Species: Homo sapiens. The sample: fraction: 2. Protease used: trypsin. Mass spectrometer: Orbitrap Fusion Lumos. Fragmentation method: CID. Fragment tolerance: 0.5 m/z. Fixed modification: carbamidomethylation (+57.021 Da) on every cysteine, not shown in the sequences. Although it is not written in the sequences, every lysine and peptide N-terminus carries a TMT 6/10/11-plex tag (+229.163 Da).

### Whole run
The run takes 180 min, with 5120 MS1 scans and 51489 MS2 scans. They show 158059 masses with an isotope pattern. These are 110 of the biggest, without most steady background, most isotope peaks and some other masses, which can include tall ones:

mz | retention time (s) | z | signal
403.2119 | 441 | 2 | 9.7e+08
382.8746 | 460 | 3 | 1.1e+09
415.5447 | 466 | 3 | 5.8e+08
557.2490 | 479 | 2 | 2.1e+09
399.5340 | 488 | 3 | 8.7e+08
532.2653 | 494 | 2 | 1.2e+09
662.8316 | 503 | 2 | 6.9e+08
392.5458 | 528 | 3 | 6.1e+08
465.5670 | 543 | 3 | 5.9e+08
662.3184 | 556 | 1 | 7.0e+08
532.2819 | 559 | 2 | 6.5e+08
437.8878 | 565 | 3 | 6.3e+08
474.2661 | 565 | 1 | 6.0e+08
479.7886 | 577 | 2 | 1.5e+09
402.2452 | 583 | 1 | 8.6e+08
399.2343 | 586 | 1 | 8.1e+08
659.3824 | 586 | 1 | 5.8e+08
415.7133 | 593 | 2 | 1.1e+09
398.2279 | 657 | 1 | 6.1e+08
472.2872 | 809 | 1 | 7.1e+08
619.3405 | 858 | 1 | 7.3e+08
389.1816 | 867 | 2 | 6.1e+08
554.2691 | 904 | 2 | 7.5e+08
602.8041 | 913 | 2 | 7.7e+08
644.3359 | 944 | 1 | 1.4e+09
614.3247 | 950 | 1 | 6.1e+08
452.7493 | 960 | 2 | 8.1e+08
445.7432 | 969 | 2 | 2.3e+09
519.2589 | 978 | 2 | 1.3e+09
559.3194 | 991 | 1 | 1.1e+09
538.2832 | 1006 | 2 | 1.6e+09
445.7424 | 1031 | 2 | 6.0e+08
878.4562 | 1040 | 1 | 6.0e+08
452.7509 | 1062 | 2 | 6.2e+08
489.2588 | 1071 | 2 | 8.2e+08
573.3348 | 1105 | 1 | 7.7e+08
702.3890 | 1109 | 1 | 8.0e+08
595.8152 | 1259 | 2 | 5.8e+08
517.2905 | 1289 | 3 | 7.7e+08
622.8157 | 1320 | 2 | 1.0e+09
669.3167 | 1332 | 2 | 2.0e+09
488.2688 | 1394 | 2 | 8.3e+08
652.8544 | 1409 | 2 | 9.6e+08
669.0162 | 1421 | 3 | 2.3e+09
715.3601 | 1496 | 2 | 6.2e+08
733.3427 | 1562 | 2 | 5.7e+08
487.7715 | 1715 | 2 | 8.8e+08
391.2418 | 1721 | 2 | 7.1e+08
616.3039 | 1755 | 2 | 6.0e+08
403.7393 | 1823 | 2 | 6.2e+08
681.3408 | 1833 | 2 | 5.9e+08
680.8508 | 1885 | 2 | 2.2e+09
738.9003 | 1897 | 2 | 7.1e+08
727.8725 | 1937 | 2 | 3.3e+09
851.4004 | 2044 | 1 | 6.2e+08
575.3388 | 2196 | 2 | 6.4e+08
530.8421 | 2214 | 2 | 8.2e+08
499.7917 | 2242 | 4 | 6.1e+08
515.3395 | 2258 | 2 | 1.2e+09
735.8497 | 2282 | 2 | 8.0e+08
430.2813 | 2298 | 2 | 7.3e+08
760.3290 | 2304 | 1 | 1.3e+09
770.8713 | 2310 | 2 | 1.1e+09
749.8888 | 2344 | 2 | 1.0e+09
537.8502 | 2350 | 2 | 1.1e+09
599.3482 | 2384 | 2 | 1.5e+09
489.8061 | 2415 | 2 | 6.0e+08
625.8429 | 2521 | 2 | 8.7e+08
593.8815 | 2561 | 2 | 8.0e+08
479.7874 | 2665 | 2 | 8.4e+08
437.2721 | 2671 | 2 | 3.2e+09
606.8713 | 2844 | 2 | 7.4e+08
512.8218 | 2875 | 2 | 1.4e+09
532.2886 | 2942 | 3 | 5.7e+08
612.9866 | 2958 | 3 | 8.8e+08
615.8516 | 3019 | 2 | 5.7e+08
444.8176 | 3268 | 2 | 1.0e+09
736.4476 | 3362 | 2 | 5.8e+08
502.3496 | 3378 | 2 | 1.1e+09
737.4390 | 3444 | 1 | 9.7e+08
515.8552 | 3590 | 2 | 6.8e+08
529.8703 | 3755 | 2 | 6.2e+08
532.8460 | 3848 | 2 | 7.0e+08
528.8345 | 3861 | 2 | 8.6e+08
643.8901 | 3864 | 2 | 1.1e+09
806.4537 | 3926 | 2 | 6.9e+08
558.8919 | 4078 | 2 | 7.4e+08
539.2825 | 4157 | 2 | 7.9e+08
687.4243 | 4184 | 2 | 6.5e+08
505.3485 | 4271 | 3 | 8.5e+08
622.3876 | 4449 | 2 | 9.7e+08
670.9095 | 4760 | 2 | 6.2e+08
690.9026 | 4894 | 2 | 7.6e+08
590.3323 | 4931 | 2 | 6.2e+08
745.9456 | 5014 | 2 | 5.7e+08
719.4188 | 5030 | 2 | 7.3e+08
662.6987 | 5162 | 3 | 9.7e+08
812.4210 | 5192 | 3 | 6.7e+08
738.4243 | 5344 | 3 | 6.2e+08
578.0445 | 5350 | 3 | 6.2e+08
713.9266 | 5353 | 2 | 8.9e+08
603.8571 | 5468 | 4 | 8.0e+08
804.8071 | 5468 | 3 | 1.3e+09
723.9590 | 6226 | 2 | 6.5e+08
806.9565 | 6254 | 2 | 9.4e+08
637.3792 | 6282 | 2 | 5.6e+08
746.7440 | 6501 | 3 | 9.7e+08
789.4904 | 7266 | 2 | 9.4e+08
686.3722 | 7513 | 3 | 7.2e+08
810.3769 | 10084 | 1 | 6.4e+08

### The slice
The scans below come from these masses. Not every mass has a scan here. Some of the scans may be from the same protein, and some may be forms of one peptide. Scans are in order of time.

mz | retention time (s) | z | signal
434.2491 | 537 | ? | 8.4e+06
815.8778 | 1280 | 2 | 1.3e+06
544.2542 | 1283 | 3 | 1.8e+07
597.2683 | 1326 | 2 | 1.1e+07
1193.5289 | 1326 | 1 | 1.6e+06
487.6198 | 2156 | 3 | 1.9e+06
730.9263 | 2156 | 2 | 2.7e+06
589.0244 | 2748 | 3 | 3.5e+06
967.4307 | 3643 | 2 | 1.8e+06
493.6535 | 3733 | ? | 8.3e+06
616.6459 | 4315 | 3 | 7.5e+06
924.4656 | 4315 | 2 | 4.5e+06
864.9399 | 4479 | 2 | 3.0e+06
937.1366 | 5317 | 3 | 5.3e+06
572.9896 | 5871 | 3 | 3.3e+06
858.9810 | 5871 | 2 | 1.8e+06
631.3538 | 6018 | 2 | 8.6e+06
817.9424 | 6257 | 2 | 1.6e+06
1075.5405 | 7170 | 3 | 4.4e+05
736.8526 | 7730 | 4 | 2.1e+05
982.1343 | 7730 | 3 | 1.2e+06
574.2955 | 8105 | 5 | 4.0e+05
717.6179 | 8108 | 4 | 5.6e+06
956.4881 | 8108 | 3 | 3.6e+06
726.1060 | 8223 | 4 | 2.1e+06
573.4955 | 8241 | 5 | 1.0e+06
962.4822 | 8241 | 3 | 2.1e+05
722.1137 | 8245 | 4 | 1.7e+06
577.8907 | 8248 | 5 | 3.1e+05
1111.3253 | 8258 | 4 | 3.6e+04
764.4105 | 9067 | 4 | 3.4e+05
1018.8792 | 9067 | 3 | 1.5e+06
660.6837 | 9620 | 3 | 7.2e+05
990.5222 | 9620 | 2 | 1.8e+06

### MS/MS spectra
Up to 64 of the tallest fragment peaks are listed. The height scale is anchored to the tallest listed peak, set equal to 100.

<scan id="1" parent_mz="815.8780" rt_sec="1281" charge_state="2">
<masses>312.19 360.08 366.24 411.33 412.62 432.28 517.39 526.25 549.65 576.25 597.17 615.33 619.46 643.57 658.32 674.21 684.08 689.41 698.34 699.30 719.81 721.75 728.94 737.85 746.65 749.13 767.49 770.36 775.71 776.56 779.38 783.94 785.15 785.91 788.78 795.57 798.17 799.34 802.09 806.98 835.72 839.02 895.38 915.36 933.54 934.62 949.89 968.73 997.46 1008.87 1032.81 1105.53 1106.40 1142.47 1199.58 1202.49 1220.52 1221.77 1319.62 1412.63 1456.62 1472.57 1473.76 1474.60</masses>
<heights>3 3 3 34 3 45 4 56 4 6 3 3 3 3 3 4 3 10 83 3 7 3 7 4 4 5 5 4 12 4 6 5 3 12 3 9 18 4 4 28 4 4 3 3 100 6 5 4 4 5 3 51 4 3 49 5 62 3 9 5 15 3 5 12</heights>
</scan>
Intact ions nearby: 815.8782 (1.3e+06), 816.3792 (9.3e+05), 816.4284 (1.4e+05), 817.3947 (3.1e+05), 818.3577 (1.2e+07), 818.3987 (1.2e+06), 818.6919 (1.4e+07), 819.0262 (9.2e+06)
Putative IDs:
1. SDGSLEDGDDVHR [99%]
Source protein: Serine incorporator 1 (SERINC1, Q9NRX5)
Fragment annotation: y2 = 312.19, y3 = 411.33, y4 = 526.25, y6 = 698.34, y10 = 1142.47, y11 = 1199.58, b2 = 432.28, b4 = 576.25, b5 = 689.41, b7 = 933.54, b9 = 1105.53, b10 = 1220.52, b11 = 1319.62, b12 = 1456.62, b10-H2O = 1202.49, p-H2O^2+ = 806.98, y6 isotope = 699.30, b7 isotope = 934.62, b9 isotope = 1106.40

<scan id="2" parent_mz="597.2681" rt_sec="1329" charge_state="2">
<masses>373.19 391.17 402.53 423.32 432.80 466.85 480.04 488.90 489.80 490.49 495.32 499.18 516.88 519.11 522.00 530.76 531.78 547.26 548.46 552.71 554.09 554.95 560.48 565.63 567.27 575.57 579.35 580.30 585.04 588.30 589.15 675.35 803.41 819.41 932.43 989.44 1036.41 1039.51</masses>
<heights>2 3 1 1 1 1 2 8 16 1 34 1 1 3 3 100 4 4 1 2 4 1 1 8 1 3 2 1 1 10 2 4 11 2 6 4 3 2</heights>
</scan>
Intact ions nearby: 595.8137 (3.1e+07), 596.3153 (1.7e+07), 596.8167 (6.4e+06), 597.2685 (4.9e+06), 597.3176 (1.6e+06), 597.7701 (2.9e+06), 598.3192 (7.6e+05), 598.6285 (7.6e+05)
Putative IDs:
1. AQDMQEGAD [90%]
Source protein: 6-phosphofructo-2-kinase/fructose-2,6-bisphosphatase 2 (PFKFB2, O60825)
Fragment annotation: y4 = 391.17, y5 = 519.11, b4 = 675.35, b5 = 803.41, b6 = 932.43, b7 = 989.44, y4-H2O = 373.19, p-H2O^2+ = 588.30

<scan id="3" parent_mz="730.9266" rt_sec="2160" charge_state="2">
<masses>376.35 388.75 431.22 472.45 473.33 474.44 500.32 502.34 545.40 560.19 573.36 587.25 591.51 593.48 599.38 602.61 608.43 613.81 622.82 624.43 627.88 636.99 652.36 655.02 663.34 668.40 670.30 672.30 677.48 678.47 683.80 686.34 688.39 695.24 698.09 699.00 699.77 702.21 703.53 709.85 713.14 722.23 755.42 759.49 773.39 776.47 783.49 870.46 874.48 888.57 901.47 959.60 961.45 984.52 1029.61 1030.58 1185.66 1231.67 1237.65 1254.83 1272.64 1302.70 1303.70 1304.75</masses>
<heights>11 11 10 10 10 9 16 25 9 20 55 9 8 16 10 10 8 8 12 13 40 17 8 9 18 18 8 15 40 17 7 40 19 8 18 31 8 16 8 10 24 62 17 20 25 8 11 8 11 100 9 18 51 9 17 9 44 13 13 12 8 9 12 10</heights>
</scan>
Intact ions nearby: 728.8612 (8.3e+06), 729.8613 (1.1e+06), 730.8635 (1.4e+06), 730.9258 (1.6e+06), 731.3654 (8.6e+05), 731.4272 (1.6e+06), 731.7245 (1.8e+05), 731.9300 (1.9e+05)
Putative IDs:
1. SNAAPLSNTK [99%]
Source protein: PHD finger protein 3 (PHF3, Q92576)
Fragment annotation: y1 = 376.35, y3 = 591.51, y4 = 678.47, y6 = 888.57, y7 = 959.60, b2 = 431.22, b3 = 502.34, b4 = 573.36, b5 = 670.30, b6 = 783.49, b7 = 870.46, b8 = 984.52, b5-H2O = 652.36, a4 = 545.40, p-H2O^2+ = 722.23

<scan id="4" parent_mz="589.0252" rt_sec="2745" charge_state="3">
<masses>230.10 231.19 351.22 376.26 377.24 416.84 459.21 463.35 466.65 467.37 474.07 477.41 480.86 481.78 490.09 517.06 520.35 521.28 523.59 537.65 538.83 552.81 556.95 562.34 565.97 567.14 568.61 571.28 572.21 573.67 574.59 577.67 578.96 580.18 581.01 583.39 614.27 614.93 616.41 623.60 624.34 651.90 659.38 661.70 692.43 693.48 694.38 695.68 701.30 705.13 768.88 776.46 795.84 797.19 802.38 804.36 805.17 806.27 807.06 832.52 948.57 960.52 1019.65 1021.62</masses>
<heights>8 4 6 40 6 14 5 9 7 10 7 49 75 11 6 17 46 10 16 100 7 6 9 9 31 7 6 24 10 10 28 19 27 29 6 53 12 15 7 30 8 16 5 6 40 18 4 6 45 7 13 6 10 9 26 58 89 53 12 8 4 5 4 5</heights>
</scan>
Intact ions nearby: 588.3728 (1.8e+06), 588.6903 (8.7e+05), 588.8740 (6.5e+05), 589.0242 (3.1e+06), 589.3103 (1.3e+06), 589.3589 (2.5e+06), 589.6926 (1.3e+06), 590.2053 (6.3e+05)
Putative IDs:
1. KNMQLTAGSK [99%]
Source protein: Pre-mRNA-splicing factor SPF27 (BCAS2, O75934)
Fragment annotation: y1 = 376.26, y2 = 463.35, y3 = 520.35, y5 = 692.43, y7^2+ = 467.37, b2^2+ = 351.22, b3 = 832.52, b3^2+ = 416.84, b4 = 960.52, b4^2+ = 480.86, b5^2+ = 537.65, b7^2+ = 623.60, b8^2+ = 651.90, b6-H2O^2+ = 578.96, a3 = 804.36, p-H2O^3+ = 583.39, y1 isotope = 377.24, y3 isotope = 521.28, y5 isotope = 693.48

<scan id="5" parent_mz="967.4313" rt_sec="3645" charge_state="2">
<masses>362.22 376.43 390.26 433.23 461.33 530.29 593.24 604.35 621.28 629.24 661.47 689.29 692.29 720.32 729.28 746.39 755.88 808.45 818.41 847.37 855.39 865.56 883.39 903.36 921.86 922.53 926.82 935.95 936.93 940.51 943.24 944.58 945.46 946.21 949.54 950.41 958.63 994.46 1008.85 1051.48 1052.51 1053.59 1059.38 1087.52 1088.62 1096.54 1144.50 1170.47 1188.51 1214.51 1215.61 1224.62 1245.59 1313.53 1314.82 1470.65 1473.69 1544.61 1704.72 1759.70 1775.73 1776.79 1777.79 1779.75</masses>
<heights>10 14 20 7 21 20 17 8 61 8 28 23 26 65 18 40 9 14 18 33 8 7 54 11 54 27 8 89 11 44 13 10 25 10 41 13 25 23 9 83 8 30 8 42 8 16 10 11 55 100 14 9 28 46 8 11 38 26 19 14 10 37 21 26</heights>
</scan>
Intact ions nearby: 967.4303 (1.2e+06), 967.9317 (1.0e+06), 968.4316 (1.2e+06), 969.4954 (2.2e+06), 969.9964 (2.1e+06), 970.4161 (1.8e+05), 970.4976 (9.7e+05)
Putative IDs:
1. CACVYGFTGPQCER [99%]
Source protein: Fibrillin-2 (FBN2, P35556)
Fragment annotation: y5 = 689.29, y6 = 746.39, y7 = 847.37, y8 = 994.46, y9 = 1051.48, y10 = 1214.51, y11 = 1313.53, y12 = 1473.69, y13 = 1544.61, b1 = 390.26, b2 = 461.33, b3 = 621.28, b4 = 720.32, b5 = 883.39, b6 = 940.51, b7 = 1087.52, b8 = 1188.51, b9 = 1245.59, b11 = 1470.65, b13 = 1759.70, y6-NH3 = 729.28, b5-H2O = 865.56, b6-H2O = 922.53, b8-H2O = 1170.47, a1 = 362.22, a2 = 433.23, a3 = 593.24, a4 = 692.29, a5 = 855.39, a7 = 1059.38, p-H2O^2+ = 958.63, y9 isotope = 1052.51, b7 isotope = 1088.62, y10 isotope = 1215.61

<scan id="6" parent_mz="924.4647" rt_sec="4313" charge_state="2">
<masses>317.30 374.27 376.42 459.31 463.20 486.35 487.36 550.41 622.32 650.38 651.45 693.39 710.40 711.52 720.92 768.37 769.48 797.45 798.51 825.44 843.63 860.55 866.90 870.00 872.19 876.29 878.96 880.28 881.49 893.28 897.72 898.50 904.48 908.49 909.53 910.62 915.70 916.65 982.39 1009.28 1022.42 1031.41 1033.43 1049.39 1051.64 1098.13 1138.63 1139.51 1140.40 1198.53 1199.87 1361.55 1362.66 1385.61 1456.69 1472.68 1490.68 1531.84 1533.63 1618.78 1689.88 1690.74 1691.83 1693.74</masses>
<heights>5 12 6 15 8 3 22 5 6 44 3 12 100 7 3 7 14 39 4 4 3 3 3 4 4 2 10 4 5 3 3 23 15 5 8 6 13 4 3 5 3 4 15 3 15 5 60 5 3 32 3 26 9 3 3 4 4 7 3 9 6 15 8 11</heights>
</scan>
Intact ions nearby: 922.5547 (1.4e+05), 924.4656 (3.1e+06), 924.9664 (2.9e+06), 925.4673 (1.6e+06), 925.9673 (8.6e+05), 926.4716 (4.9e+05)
Putative IDs:
1. SGIYFEPDCSSK [99%]
Source protein: Cathepsin L2 (CTSV, O60911)
Fragment annotation: y1 = 376.42, y2 = 463.20, y3 = 550.41, y4 = 710.40, y5 = 825.44, y7 = 1051.64, y8 = 1198.53, y9 = 1361.55, y11 = 1531.84, b1 = 317.30, b2 = 374.27, b3 = 487.36, b4 = 650.38, b5 = 797.45, b8 = 1138.63, b10 = 1385.61, b11 = 1472.68, y4-NH3 = 693.39, y6-H2O = 904.48, y7-H2O = 1033.43, y10-H2O = 1456.69, b6-H2O = 908.49, a3 = 459.31, a4 = 622.32, a5 = 769.48, a6 = 898.50, p-H2O^2+ = 915.70, b4 isotope = 651.45, y4 isotope = 711.52, b5 isotope = 798.51, b8 isotope = 1139.51, y9 isotope = 1362.66

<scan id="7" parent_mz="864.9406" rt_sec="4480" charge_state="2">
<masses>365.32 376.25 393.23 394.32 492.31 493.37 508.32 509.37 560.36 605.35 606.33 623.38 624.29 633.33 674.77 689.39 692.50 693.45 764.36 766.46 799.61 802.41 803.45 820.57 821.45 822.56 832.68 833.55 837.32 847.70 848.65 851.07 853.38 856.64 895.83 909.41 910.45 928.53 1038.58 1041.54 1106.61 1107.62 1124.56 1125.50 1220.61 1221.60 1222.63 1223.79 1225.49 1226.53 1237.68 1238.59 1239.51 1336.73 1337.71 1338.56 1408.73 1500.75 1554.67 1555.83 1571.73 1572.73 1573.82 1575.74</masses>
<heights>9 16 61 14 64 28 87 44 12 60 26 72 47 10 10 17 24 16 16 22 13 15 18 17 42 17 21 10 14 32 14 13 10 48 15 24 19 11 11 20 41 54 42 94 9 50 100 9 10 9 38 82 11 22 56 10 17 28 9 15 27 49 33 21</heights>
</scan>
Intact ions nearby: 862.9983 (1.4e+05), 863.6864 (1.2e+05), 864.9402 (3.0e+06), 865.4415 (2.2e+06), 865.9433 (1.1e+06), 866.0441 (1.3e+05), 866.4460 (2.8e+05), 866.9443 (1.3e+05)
Putative IDs:
1. YVISQGNDDSVFR [99%]
Source protein: Fibrillin-2 (FBN2, P35556)
Fragment annotation: y4 = 508.32, y5 = 623.38, y8 = 909.41, y10 = 1124.56, y11 = 1237.68, y12 = 1336.73, b1 = 393.23, b2 = 492.31, b3 = 605.35, b4 = 692.50, b5 = 820.57, b8 = 1106.61, b9 = 1221.60, b12 = 1554.67, y11-NH3 = 1220.61, b5-H2O = 802.41, b5-NH3 = 803.45, a1 = 365.32, b1 isotope = 394.32, b2 isotope = 493.37

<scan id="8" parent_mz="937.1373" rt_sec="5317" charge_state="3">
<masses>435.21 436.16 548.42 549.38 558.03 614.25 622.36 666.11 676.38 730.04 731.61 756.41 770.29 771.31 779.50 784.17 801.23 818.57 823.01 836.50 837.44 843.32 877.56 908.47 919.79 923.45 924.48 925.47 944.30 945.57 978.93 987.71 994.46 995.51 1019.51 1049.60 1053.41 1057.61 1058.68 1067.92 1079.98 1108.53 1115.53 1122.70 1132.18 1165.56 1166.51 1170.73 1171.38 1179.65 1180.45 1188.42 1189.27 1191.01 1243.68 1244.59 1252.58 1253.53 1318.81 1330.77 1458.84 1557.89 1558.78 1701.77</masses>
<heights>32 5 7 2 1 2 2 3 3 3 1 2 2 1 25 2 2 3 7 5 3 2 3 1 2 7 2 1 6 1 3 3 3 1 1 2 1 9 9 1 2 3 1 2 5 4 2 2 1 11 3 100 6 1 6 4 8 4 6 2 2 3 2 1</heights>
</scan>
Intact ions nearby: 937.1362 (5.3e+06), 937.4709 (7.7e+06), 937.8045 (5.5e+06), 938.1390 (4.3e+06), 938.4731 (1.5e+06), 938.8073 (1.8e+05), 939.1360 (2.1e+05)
Putative IDs:
1. LGIENSTLGESQVSGNASCQLPYR [99%]
Source protein: Forkhead box protein C2 (FOXC2, Q99958)
Fragment annotation: y3 = 435.21, y4 = 548.42, y6 = 836.50, y7 = 923.45, y8 = 994.46, y9 = 1108.53, y10 = 1165.56, y11 = 1252.58, b5 = 756.41, b8 = 1057.61, b10 = 1243.68, b12^2+ = 730.04, b13 = 1557.89, b13^2+ = 779.50, b14^2+ = 823.01, b18^2+ = 987.71, b21^2+ = 1188.42, y3 isotope = 436.16, y4 isotope = 549.38, y6 isotope = 837.44, y7 isotope = 924.48, y8 isotope = 995.51, y10 isotope = 1166.51, b10 isotope = 1244.59, y11 isotope = 1253.53, b13 isotope = 1558.78

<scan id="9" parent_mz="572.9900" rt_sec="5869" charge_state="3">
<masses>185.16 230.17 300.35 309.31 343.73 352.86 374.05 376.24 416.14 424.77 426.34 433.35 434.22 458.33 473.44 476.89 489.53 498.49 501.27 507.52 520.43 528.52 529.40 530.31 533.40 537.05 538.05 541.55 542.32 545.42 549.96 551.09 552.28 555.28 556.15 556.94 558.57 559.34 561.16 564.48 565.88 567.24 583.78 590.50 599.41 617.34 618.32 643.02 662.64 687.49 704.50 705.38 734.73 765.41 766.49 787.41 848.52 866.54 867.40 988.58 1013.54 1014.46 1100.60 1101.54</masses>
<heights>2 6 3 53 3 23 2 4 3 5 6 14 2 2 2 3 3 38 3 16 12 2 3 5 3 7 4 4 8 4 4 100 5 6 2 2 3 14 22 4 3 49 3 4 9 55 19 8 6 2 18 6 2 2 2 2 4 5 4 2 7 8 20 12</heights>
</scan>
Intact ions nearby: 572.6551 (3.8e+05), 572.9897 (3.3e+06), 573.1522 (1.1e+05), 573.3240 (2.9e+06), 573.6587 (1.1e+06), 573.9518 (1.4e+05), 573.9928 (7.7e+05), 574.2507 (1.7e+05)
Putative IDs:
1. SFSLTTFSPSGK [99%]
Source protein: Proteasome subunit alpha type-2 (PSMA2, P25787)
Fragment annotation: y1 = 376.24, y2 = 433.35, y3 = 520.43, y4 = 617.34, y4^2+ = 309.31, y5 = 704.50, y5^2+ = 352.86, y6^2+ = 426.34, y7^2+ = 476.89, y9^2+ = 583.78, b5 = 765.41, b6 = 866.54, b7 = 1013.54, b7^2+ = 507.52, b8 = 1100.60, b8^2+ = 551.09, b10^2+ = 643.02, b3-H2O = 533.40, b6-H2O = 848.52, b7-H2O^2+ = 498.49, b9^2+ or y4-H2O = 599.41, p-H2O^3+ = 567.24, y2 isotope = 434.22, y4 isotope = 618.32, y5 isotope = 705.38, b8 isotope = 1101.54

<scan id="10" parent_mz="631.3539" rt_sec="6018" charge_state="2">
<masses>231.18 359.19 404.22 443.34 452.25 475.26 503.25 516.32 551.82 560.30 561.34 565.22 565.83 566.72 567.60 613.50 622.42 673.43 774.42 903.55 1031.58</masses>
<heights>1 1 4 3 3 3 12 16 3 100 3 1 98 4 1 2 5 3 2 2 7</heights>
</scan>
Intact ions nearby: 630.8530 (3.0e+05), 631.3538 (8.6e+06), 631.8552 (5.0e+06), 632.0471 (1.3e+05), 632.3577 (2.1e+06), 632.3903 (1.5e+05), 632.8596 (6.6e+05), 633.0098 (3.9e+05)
Putative IDs:
1. VACITEQVL [99%]
Source protein: Dolichyl-diphosphooligosaccharide--protein glycosyltransferase subunit 1 (RPN1, P04843)
Fragment annotation: y2 = 231.18, y3 = 359.19, b3 = 560.30, b4 = 673.43, b5 = 774.42, b6 = 903.55, b7 = 1031.58, b7^2+ = 516.32, p-H2O^2+ = 622.42, b3 isotope = 561.34

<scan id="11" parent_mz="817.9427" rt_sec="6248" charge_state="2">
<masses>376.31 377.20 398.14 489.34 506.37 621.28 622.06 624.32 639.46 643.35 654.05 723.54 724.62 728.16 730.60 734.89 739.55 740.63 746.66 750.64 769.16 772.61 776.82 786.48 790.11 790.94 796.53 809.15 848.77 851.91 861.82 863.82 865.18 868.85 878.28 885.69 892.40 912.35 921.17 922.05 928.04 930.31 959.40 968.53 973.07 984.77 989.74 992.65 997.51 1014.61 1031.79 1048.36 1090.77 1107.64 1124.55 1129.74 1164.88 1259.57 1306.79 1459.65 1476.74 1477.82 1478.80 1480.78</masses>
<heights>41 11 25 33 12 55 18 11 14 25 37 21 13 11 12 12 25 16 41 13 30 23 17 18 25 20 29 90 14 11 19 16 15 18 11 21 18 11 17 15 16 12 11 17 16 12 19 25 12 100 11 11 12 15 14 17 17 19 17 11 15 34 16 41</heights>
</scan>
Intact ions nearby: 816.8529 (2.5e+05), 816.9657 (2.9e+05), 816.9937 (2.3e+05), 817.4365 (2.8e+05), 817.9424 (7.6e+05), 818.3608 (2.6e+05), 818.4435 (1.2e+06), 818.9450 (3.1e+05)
Putative IDs: no peptide assigned

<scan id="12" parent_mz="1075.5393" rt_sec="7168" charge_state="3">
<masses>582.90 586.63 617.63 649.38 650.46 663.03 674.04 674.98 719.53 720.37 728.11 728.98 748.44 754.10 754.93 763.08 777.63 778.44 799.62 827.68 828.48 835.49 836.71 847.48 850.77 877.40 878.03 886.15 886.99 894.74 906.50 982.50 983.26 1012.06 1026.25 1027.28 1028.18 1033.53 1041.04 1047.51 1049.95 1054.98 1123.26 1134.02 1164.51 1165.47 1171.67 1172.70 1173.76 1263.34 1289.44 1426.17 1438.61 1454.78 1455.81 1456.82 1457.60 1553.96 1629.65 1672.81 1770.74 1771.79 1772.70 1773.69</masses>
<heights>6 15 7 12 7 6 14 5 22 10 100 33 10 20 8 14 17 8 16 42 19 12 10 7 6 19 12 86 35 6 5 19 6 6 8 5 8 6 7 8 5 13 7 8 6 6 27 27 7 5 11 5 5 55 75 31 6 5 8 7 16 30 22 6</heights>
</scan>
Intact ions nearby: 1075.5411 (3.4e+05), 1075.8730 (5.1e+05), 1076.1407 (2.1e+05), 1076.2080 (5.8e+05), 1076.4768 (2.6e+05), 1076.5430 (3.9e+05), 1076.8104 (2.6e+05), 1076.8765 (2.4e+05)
Putative IDs:
1. EISEGCQMCLSFVPGEPQVVVGTDK [90%]
Source protein: Chromosome-associated kinesin KIF4A (KIF4A, O95239)
Fragment annotation: y4 = 649.38, y5 = 748.44, y6 = 847.48, y9 = 1171.67, y9^2+ = 586.63, y12 = 1454.78, y12^2+ = 728.11, y13 = 1553.96, y13^2+ = 777.63, y15^2+ = 894.74, b7 = 1033.53, b8 = 1164.51, b11^2+ = 763.08, b13 = 1770.74, b13^2+ = 886.15, b12-H2O^2+ = 827.68, y4 isotope = 650.46, b8 isotope = 1165.47

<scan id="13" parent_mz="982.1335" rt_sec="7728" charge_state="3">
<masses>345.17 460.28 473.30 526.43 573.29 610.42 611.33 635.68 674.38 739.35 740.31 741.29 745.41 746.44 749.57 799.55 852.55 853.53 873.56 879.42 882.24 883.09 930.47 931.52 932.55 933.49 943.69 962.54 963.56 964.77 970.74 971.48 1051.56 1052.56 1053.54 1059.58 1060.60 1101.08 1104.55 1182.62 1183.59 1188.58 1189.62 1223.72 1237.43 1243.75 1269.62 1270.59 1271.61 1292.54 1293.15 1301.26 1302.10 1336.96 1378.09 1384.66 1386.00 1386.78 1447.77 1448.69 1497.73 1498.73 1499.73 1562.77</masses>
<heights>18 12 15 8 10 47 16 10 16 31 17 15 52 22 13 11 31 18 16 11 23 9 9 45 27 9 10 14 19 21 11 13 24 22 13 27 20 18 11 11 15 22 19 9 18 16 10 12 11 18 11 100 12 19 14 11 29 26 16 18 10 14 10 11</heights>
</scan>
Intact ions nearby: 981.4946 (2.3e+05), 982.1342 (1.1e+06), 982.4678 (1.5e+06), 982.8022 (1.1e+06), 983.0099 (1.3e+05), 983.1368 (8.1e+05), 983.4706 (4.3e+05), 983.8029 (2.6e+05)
Putative IDs:
1. N(deam)DITAWQECVNNSMAQLEHQAVR [98%]
Source protein: Pre-mRNA-splicing factor SPF27 (BCAS2, O75934)
Fragment annotation: y4 = 473.30, y5 = 610.42, y6 = 739.35, y7 = 852.55, y9 = 1051.56, y9^2+ = 526.43, y10 = 1182.62, y11 = 1269.62, y11^2+ = 635.68, y13 = 1497.73, y13^2+ = 749.57, y16^2+ = 943.69, b2 = 460.28, b3 = 573.29, b4 = 674.38, b5 = 745.41, b6 = 931.52, b7 = 1059.58, b8 = 1188.58, b10 = 1447.77, b13^2+ = 882.24, b22^2+ = 1386.00, y8-H2O = 962.54, y8-NH3 = 963.56, b1 or y3 = 345.17, y5 isotope = 611.33, y6 isotope = 740.31, b5 isotope = 746.44, y7 isotope = 853.53, b6 isotope = 932.55, b7 isotope = 1060.60, b8 isotope = 1189.62, b10 isotope = 1448.69

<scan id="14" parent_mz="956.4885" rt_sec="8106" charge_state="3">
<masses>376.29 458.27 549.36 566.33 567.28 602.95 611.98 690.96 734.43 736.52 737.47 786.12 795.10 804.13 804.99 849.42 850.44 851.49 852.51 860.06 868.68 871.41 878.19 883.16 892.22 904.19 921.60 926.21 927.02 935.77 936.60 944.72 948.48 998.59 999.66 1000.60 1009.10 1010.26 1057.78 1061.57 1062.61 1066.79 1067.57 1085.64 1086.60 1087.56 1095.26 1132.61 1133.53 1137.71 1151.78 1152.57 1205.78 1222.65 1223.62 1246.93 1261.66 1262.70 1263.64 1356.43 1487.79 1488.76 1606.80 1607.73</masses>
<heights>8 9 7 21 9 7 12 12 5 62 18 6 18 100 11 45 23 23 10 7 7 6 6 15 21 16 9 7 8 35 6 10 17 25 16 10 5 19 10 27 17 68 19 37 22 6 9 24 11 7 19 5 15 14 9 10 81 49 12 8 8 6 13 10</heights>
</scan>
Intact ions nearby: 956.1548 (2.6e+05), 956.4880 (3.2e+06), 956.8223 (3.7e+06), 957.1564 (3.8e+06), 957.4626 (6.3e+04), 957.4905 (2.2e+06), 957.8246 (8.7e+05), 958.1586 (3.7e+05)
Putative IDs:
1. IDFEDVIAEPEGTHSFDGIW(kyn)K [90%]
Source protein: Caveolin-1 (CAV1, Q03135)
Fragment annotation: y1 = 376.29, y2 = 566.33, y4 = 736.52, y5 = 851.49, y6 = 998.59, y7 = 1085.64, y8 = 1222.65, y8^2+ = 611.98, y10^2+ = 690.96, y12 = 1606.80, y12^2+ = 804.13, y13^2+ = 868.68, y14^2+ = 904.19, y16^2+ = 1010.26, y19^2+ = 1205.78, b2 = 458.27, b4 = 734.43, b5 = 849.42, b6 = 948.48, b7 = 1061.57, b8 = 1132.61, b9 = 1261.66, b11 = 1487.79, b14^2+ = 892.22, b15^2+ = 935.77, b16^2+ = 1009.10, b17^2+ = 1066.79, b18^2+ = 1095.26, b19^2+ = 1151.78, b20^2+ = 1246.93, y2-NH3 = 549.36, y12-H2O^2+ = 795.10, b14-H2O^2+ = 883.16, y2 isotope = 567.28, y4 isotope = 737.47, b5 isotope = 850.44, y5 isotope = 852.51, y6 isotope = 999.66, b7 isotope = 1062.61, y7 isotope = 1086.60, b8 isotope = 1133.53, y8 isotope = 1223.62, b9 isotope = 1262.70, b11 isotope = 1488.76, y12 isotope = 1607.73

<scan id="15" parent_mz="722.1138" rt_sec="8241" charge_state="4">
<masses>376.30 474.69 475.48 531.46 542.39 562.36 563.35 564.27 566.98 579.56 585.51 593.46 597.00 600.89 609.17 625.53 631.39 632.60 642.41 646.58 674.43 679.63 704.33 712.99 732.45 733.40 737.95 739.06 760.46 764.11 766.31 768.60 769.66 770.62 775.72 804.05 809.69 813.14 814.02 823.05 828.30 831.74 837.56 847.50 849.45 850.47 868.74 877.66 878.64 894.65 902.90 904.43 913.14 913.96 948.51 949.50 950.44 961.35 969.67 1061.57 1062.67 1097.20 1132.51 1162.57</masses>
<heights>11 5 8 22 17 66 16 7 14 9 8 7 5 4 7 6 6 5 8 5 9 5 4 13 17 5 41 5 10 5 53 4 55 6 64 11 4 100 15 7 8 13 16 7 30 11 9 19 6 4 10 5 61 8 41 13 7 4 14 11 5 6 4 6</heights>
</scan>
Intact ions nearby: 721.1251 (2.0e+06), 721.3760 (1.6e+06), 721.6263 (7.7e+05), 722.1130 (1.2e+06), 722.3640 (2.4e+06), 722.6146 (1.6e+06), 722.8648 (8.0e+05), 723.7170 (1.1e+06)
Compared with scan 14, the neutral mass is about 17.98 Da heavier. The peaks in common include that scan's b5, b6, b7 and y1. Moved by the same mass, divided by the ion's charge: scan 14's y12^2+ to 813.14, y13^2+ to 877.66, y14^2+ to 913.14.
Putative IDs:
1. IDFEDVIAEPEGTHSFDGIWK, carrying a sodium ion in place of a proton (+21.982 Da) at an undetermined site [90%]
Source protein: Caveolin-1 (CAV1, Q03135)
Fragment annotation: y1 = 376.30, y2 = 562.36, y4 = 732.45, y5 = 847.50, y12^2+ = 813.14, y12^3+ = 542.39, y13^2+ = 877.66, y14^2+ = 913.14, y15^2+ = 969.67, b5 = 849.45, b6 = 948.51, b7 = 1061.57, b7^2+ = 531.46, b8^2+ = 566.98, b14^2+ = 902.90, b19^2+ = 1162.57, y12-H2O^2+ or y19-H2O^3+ = 804.05, y2 isotope = 563.35, y4 isotope = 733.40, b5 isotope = 850.47, b6 isotope = 949.50, b7 isotope = 1062.67

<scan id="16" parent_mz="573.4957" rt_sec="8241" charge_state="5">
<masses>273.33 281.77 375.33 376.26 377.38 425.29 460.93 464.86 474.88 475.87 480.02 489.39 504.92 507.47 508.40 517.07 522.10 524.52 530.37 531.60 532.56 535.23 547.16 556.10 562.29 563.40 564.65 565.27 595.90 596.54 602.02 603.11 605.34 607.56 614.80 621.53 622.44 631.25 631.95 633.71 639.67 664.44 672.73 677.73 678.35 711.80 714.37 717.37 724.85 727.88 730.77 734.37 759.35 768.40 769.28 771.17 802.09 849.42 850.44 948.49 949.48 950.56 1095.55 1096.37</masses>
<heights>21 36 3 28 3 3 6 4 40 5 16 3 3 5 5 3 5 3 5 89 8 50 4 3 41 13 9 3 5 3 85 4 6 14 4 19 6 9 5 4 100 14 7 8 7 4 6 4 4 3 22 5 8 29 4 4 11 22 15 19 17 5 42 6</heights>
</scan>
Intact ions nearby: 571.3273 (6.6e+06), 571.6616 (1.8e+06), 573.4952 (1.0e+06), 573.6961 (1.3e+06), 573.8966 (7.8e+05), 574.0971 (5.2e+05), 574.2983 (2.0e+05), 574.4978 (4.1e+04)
Relative to scan 14, the neutral mass is about 4.00 Da lighter. Shared peaks include scan 14's b4, b5, b6 and y1. Moved by the same mass, divided by the ion's charge: scan 14's y2 to 562.29, y12^2+ to 802.09.
Putative IDs:
1. IDFEDVIAEPEGTHSFDGIWK [90%]
Source protein: Caveolin-1 (CAV1, Q03135)
Fragment annotation: y1 = 376.26, y2 = 562.29, y2^2+ = 281.77, y12^2+ = 802.09, y12^3+ = 535.23, y14^3+ = 602.02, y15^3+ = 639.67, b3 = 605.34, b4 = 734.37, b5 = 849.42, b6 = 948.49, b6^2+ = 474.88, y1 isotope = 377.38, y2 isotope = 563.40, b5 isotope = 850.44

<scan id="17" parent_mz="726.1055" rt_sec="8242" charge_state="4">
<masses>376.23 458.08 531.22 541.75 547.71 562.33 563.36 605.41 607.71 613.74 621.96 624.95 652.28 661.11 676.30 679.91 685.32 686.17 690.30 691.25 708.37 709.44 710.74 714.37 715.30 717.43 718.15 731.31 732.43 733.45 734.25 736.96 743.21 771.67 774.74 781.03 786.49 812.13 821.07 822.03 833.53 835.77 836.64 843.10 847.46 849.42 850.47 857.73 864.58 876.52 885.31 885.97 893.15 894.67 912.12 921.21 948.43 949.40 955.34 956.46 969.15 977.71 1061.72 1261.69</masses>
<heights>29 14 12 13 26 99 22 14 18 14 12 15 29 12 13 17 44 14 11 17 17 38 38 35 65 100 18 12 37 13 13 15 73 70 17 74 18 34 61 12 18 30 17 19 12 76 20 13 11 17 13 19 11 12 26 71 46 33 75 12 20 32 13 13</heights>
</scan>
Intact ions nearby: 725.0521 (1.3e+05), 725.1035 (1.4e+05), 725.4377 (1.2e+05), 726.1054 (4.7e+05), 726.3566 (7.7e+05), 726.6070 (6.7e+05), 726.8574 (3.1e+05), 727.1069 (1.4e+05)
Compared with scan 16, this peptide measures about 37.95 Da heavier. The peaks in common include that scan's b3, b4, b5, b6, y1 and y2. Moved by the same mass, divided by the ion's charge: that scan's y12^2+ to 821.07, y15^3+ to 652.28.
Putative IDs:
1. IDFEDVIAEPEGTHSFDGIWK + a calcium ion in place of two protons (+37.947 Da) (site open) [90%]
Source protein: Caveolin-1 (CAV1, Q03135)
Fragment annotation: y1 = 376.23, y2 = 562.33, y4 = 732.43, y5 = 847.46, y12^2+ = 821.07, y13^2+ = 885.31, y14^2+ = 921.21, y15^2+ = 977.71, y15^3+ = 652.28, y16^3+ = 685.32, b3 = 605.41, b4 = 734.25, b5 = 849.42, b6 = 948.43, b9 = 1261.69, y4-H2O = 714.37, y13-H2O^2+ = 876.52, b13-H2O^2+ = 833.53, b10^2+ or y10-H2O^2+ = 679.91, y2 isotope = 563.36, y4 isotope = 733.45, b5 isotope = 850.47, b6 isotope = 949.40

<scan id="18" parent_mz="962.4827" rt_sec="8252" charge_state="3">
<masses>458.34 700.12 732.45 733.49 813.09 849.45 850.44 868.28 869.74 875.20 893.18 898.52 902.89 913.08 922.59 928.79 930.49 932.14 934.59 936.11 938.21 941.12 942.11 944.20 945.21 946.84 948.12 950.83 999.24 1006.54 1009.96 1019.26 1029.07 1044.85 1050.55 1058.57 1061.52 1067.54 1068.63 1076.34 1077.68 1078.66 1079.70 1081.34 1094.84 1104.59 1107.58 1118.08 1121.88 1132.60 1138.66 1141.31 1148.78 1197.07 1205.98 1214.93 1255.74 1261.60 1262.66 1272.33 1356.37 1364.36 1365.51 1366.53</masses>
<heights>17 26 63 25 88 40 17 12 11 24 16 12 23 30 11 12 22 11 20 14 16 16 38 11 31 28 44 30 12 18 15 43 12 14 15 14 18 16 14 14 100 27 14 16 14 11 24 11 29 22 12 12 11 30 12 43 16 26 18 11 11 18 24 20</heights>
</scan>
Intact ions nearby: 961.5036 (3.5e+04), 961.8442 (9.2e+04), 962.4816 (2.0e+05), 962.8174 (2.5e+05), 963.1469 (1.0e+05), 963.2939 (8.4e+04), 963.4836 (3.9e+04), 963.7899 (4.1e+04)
The same neutral mass as scan 15, at another charge and at about the same time. Shared peaks include scan 15's b5, b7, b14^2+, y4, y12^2+ and y14^2+.
Putative IDs:
1. IDFEDVIAEPEGTHSFDGIWK and a sodium ion in place of a proton (+21.982 Da), position not fixed by the fragments [90%]
Source protein: Caveolin-1 (CAV1, Q03135)
Fragment annotation: y4 = 732.45, y12^2+ = 813.09, y14^2+ = 913.08, y16^2+ = 1019.26, y18^2+ = 1141.31, y19^2+ = 1214.93, y20^2+ = 1272.33, b2 = 458.34, b5 = 849.45, b7 = 1061.52, b8 = 1132.60, b9 = 1261.60, b14^2+ = 902.89, b17^2+ = 1077.68, b20^2+ = 1255.74, b6-H2O = 930.49, a8 = 1104.59, y4 isotope = 733.49, b5 isotope = 850.44, b9 isotope = 1262.66

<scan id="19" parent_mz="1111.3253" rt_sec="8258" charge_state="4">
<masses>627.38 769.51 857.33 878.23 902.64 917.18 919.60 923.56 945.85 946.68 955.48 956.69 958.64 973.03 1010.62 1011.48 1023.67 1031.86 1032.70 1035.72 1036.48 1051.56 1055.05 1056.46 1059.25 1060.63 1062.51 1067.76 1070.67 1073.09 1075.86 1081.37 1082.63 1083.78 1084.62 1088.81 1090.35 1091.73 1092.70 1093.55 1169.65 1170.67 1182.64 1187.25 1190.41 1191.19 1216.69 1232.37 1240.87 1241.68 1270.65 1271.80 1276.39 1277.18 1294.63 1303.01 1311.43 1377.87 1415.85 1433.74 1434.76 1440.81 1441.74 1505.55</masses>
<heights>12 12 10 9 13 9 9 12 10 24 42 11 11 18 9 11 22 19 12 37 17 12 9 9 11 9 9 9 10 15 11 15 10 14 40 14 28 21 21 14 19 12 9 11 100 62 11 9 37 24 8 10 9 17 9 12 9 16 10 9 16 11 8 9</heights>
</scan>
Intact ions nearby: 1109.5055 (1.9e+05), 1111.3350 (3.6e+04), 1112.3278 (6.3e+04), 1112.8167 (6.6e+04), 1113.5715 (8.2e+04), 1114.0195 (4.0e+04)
Putative IDs:
1. SLPEIWTLTYQQNSATPVLGPNSTANSIM(ox)ASYQQQK at M+1 [85%]
Source protein: Elongator complex protein 1 (ELP1, O95163)
Fragment annotation: y5 = 923.56, y6 = 1010.62, y7 = 1081.37, y15^2+ = 958.64, y17^2+ = 1035.72, y20^2+ = 1190.41, y21^2+ = 1240.87, y22^2+ = 1276.39, y25^2+ = 1440.81, b5 = 769.51, b6 = 955.48, b7 = 1056.46, b8 = 1169.65, b9 = 1270.65, b10 = 1433.74, b8 isotope = 1170.67

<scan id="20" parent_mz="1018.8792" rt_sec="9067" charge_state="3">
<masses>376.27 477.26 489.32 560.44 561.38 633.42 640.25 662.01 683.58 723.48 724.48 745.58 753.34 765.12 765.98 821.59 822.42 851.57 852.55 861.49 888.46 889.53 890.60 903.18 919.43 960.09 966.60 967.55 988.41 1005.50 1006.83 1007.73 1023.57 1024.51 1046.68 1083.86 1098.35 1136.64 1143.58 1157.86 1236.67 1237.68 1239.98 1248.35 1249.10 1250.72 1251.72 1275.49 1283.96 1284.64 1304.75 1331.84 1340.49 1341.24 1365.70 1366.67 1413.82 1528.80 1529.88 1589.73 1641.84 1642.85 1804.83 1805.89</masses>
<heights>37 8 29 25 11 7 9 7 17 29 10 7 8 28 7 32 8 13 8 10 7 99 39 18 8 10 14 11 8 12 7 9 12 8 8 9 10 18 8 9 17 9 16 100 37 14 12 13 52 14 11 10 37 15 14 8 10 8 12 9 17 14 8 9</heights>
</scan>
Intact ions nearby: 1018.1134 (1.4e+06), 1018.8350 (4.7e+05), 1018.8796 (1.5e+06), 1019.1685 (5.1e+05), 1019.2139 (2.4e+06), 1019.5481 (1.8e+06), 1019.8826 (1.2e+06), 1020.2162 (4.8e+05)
Putative IDs:
1. IVGYNLPSYEYLYNLGDQYALK [99%]
Source protein: Dolichyl-diphosphooligosaccharide--protein glycosyltransferase subunit 1 (RPN1, P04843)
Fragment annotation: y1 = 376.27, y2 = 489.32, y3 = 560.44, y4 = 723.48, y5 = 851.57, y6 = 966.60, y7 = 1023.57, y8 = 1136.64, y9 = 1250.72, y10 = 1413.82, y16^2+ = 1083.86, b6 = 889.53, b9 = 1236.67, b10 = 1365.70, b10^2+ = 683.58, b11 = 1528.80, b11^2+ = 765.12, b12 = 1641.84, b12^2+ = 821.59, b13 = 1804.83, b13^2+ = 903.18, b14^2+ = 960.09, b19^2+ = 1248.35, b20^2+ = 1283.96, b21^2+ = 1340.49, y7-H2O = 1005.50, b15-H2O^2+ = 1007.73, b18-H2O^2+ = 1157.86, a6 = 861.49, y3 isotope = 561.38, y4 isotope = 724.48, y5 isotope = 852.55, b6 isotope = 890.60, y6 isotope = 967.55, y7 isotope = 1024.51, b9 isotope = 1237.68, y9 isotope = 1251.72, b10 isotope = 1366.67, b12 isotope = 1642.85, b13 isotope = 1805.89

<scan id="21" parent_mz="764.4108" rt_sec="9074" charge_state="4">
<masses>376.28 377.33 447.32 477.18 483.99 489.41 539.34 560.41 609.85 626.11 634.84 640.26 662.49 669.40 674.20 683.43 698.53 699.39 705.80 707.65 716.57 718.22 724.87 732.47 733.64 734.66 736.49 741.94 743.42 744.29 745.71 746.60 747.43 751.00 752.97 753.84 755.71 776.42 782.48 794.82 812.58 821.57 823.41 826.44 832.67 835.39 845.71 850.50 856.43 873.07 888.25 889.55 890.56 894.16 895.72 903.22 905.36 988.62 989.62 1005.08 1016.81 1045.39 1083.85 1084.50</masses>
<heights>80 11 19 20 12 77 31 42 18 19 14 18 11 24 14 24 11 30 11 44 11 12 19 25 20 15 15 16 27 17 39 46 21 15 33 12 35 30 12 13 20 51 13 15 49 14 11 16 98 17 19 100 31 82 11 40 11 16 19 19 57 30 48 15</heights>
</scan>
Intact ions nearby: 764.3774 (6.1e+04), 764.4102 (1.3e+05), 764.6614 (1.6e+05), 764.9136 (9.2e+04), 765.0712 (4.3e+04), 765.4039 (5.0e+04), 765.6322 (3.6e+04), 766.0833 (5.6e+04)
The same neutral mass as scan 20, in a different charge state and at about the same time. Recurring here: scan 20's b6, b12^2+, b13^2+, y1, y2, y3 and y16^2+.
Putative IDs:
1. IVGYNLPSYEYLYNLGDQYALK [90%]
Source protein: Dolichyl-diphosphooligosaccharide--protein glycosyltransferase subunit 1 (RPN1, P04843)
Fragment annotation: y1 = 376.28, y2 = 489.41, y3 = 560.41, y6^2+ = 483.99, y9^2+ = 626.11, y12^2+ = 845.71, y16^2+ = 1083.85, b4 = 662.49, b5 = 776.42, b6 = 889.55, b12^2+ = 821.57, b13^2+ = 903.22, b15^2+ = 1016.81, b12-H2O^2+ = 812.58, b13-H2O^2+ = 894.16, y1 isotope = 377.33, b6 isotope = 890.56

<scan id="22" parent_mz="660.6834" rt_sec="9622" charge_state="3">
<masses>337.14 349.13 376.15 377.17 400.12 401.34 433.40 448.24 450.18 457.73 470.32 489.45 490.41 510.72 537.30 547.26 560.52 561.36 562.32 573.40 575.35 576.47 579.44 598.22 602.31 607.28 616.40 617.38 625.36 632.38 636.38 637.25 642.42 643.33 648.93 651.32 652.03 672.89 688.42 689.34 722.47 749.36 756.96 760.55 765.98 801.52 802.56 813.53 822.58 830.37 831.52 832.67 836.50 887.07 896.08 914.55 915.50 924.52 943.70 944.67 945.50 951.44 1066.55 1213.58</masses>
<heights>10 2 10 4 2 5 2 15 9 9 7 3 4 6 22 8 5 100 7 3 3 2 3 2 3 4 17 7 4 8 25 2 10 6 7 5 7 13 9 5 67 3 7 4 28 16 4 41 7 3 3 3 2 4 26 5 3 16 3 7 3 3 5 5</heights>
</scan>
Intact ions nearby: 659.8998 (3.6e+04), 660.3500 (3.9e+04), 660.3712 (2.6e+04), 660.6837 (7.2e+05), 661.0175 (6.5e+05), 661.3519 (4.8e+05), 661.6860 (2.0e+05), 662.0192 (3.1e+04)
Putative IDs:
1. ETDLLLDDSLVSIFGN [99%]
Source protein: Peroxiredoxin-5, mitochondrial (PRDX5, P30044)
Fragment annotation: y3 = 337.14, y4 = 450.18, y5 = 537.30, y6 = 636.38, y7 = 749.36, y8 = 836.50, y9 = 951.44, y10 = 1066.55, b3 = 575.35, b4 = 688.42, b5 = 801.52, b6 = 914.55, b9^2+ = 616.40, b10^2+ = 672.89, b11^2+ = 722.47, b12^2+ = 765.98, b13^2+ = 822.58, b14^2+ = 896.08, b15^2+ = 924.52, b13-H2O^2+ = 813.53, a3 = 547.26, y6 isotope = 637.25, b4 isotope = 689.34, b5 isotope = 802.56

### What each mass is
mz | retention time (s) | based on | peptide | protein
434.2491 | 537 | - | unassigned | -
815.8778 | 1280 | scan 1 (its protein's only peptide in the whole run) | SDGSLEDGDDVHR | SERINC1 (rests on one peptide)
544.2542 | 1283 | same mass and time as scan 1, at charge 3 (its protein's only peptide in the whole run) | SDGSLEDGDDVHR | SERINC1 (rests on one peptide)
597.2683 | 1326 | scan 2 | AQDMQEGAD | PFKFB2
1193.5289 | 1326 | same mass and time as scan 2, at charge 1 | AQDMQEGAD | PFKFB2
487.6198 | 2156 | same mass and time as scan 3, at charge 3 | SNAAPLSNTK | PHF3
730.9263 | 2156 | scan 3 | SNAAPLSNTK | PHF3
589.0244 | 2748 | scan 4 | KNMQLTAGSK | BCAS2
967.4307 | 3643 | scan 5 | CACVYGFTGPQCER | FBN2
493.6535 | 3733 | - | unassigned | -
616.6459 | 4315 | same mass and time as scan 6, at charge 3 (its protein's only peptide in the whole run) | SGIYFEPDCSSK | CTSV (rests on one peptide)
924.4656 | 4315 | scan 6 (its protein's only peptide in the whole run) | SGIYFEPDCSSK | CTSV (rests on one peptide)
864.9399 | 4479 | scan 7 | YVISQGNDDSVFR | FBN2
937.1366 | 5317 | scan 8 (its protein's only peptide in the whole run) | LGIENSTLGESQVSGNASCQLPYR | FOXC2 (rests on one peptide)
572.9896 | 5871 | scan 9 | SFSLTTFSPSGK | PSMA2
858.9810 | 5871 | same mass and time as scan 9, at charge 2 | SFSLTTFSPSGK | PSMA2
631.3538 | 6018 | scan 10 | VACITEQVL | RPN1
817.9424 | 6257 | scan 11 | unassigned | -
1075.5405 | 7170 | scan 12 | EISEGCQMCLSFVPGEPQVVVGTDK | KIF4A
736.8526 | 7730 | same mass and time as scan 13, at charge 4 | N(deam)DITAWQECVNNSMAQLEHQAVR | BCAS2
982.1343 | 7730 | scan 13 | N(deam)DITAWQECVNNSMAQLEHQAVR | BCAS2
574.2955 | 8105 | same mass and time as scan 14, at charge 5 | IDFEDVIAEPEGTHSFDGIW(kyn)K | CAV1
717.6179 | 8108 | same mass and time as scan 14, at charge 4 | IDFEDVIAEPEGTHSFDGIW(kyn)K | CAV1
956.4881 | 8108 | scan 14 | IDFEDVIAEPEGTHSFDGIW(kyn)K | CAV1
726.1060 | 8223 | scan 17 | IDFEDVIAEPEGTHSFDGIWK and a calcium ion in place of two protons (+37.947 Da), position not fixed by the fragments | CAV1
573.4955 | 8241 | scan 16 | IDFEDVIAEPEGTHSFDGIWK | CAV1
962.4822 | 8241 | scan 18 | IDFEDVIAEPEGTHSFDGIWK, carrying a sodium ion in place of a proton (+21.982 Da) at an undetermined site | CAV1
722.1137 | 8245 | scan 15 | IDFEDVIAEPEGTHSFDGIWK and a sodium ion in place of a proton (+21.982 Da), position not fixed by the fragments | CAV1
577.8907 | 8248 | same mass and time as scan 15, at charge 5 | IDFEDVIAEPEGTHSFDGIWK plus a sodium ion in place of a proton (+21.982 Da), site not determined | CAV1
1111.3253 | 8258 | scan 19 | SLPEIWTLTYQQNSATPVLGPNSTANSIM(ox)ASYQQQK at M+1 | ELP1
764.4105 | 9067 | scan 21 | IVGYNLPSYEYLYNLGDQYALK | RPN1
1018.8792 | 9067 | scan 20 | IVGYNLPSYEYLYNLGDQYALK | RPN1
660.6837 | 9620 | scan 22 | ETDLLLDDSLVSIFGN | PRDX5
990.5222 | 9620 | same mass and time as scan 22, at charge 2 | ETDLLLDDSLVSIFGN | PRDX5

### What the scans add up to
- Scans 4 and 13: 2 peptides of Pre-mRNA-splicing factor SPF27 (BCAS2, O75934). These scans cover residues 98-120 and 168-177 of its 225 residues.
- Scans 5 and 7: 2 peptides of Fibrillin-2 (FBN2, P35556). These scans cover residues 196-209 and 2834-2846 of its 2912 residues.
- Scans 10, 20 and 21: 2 peptides of Dolichyl-diphosphooligosaccharide--protein glycosyltransferase subunit 1 (RPN1, P04843). These scans cover residues 331-352 and 475-483 of its 607 residues.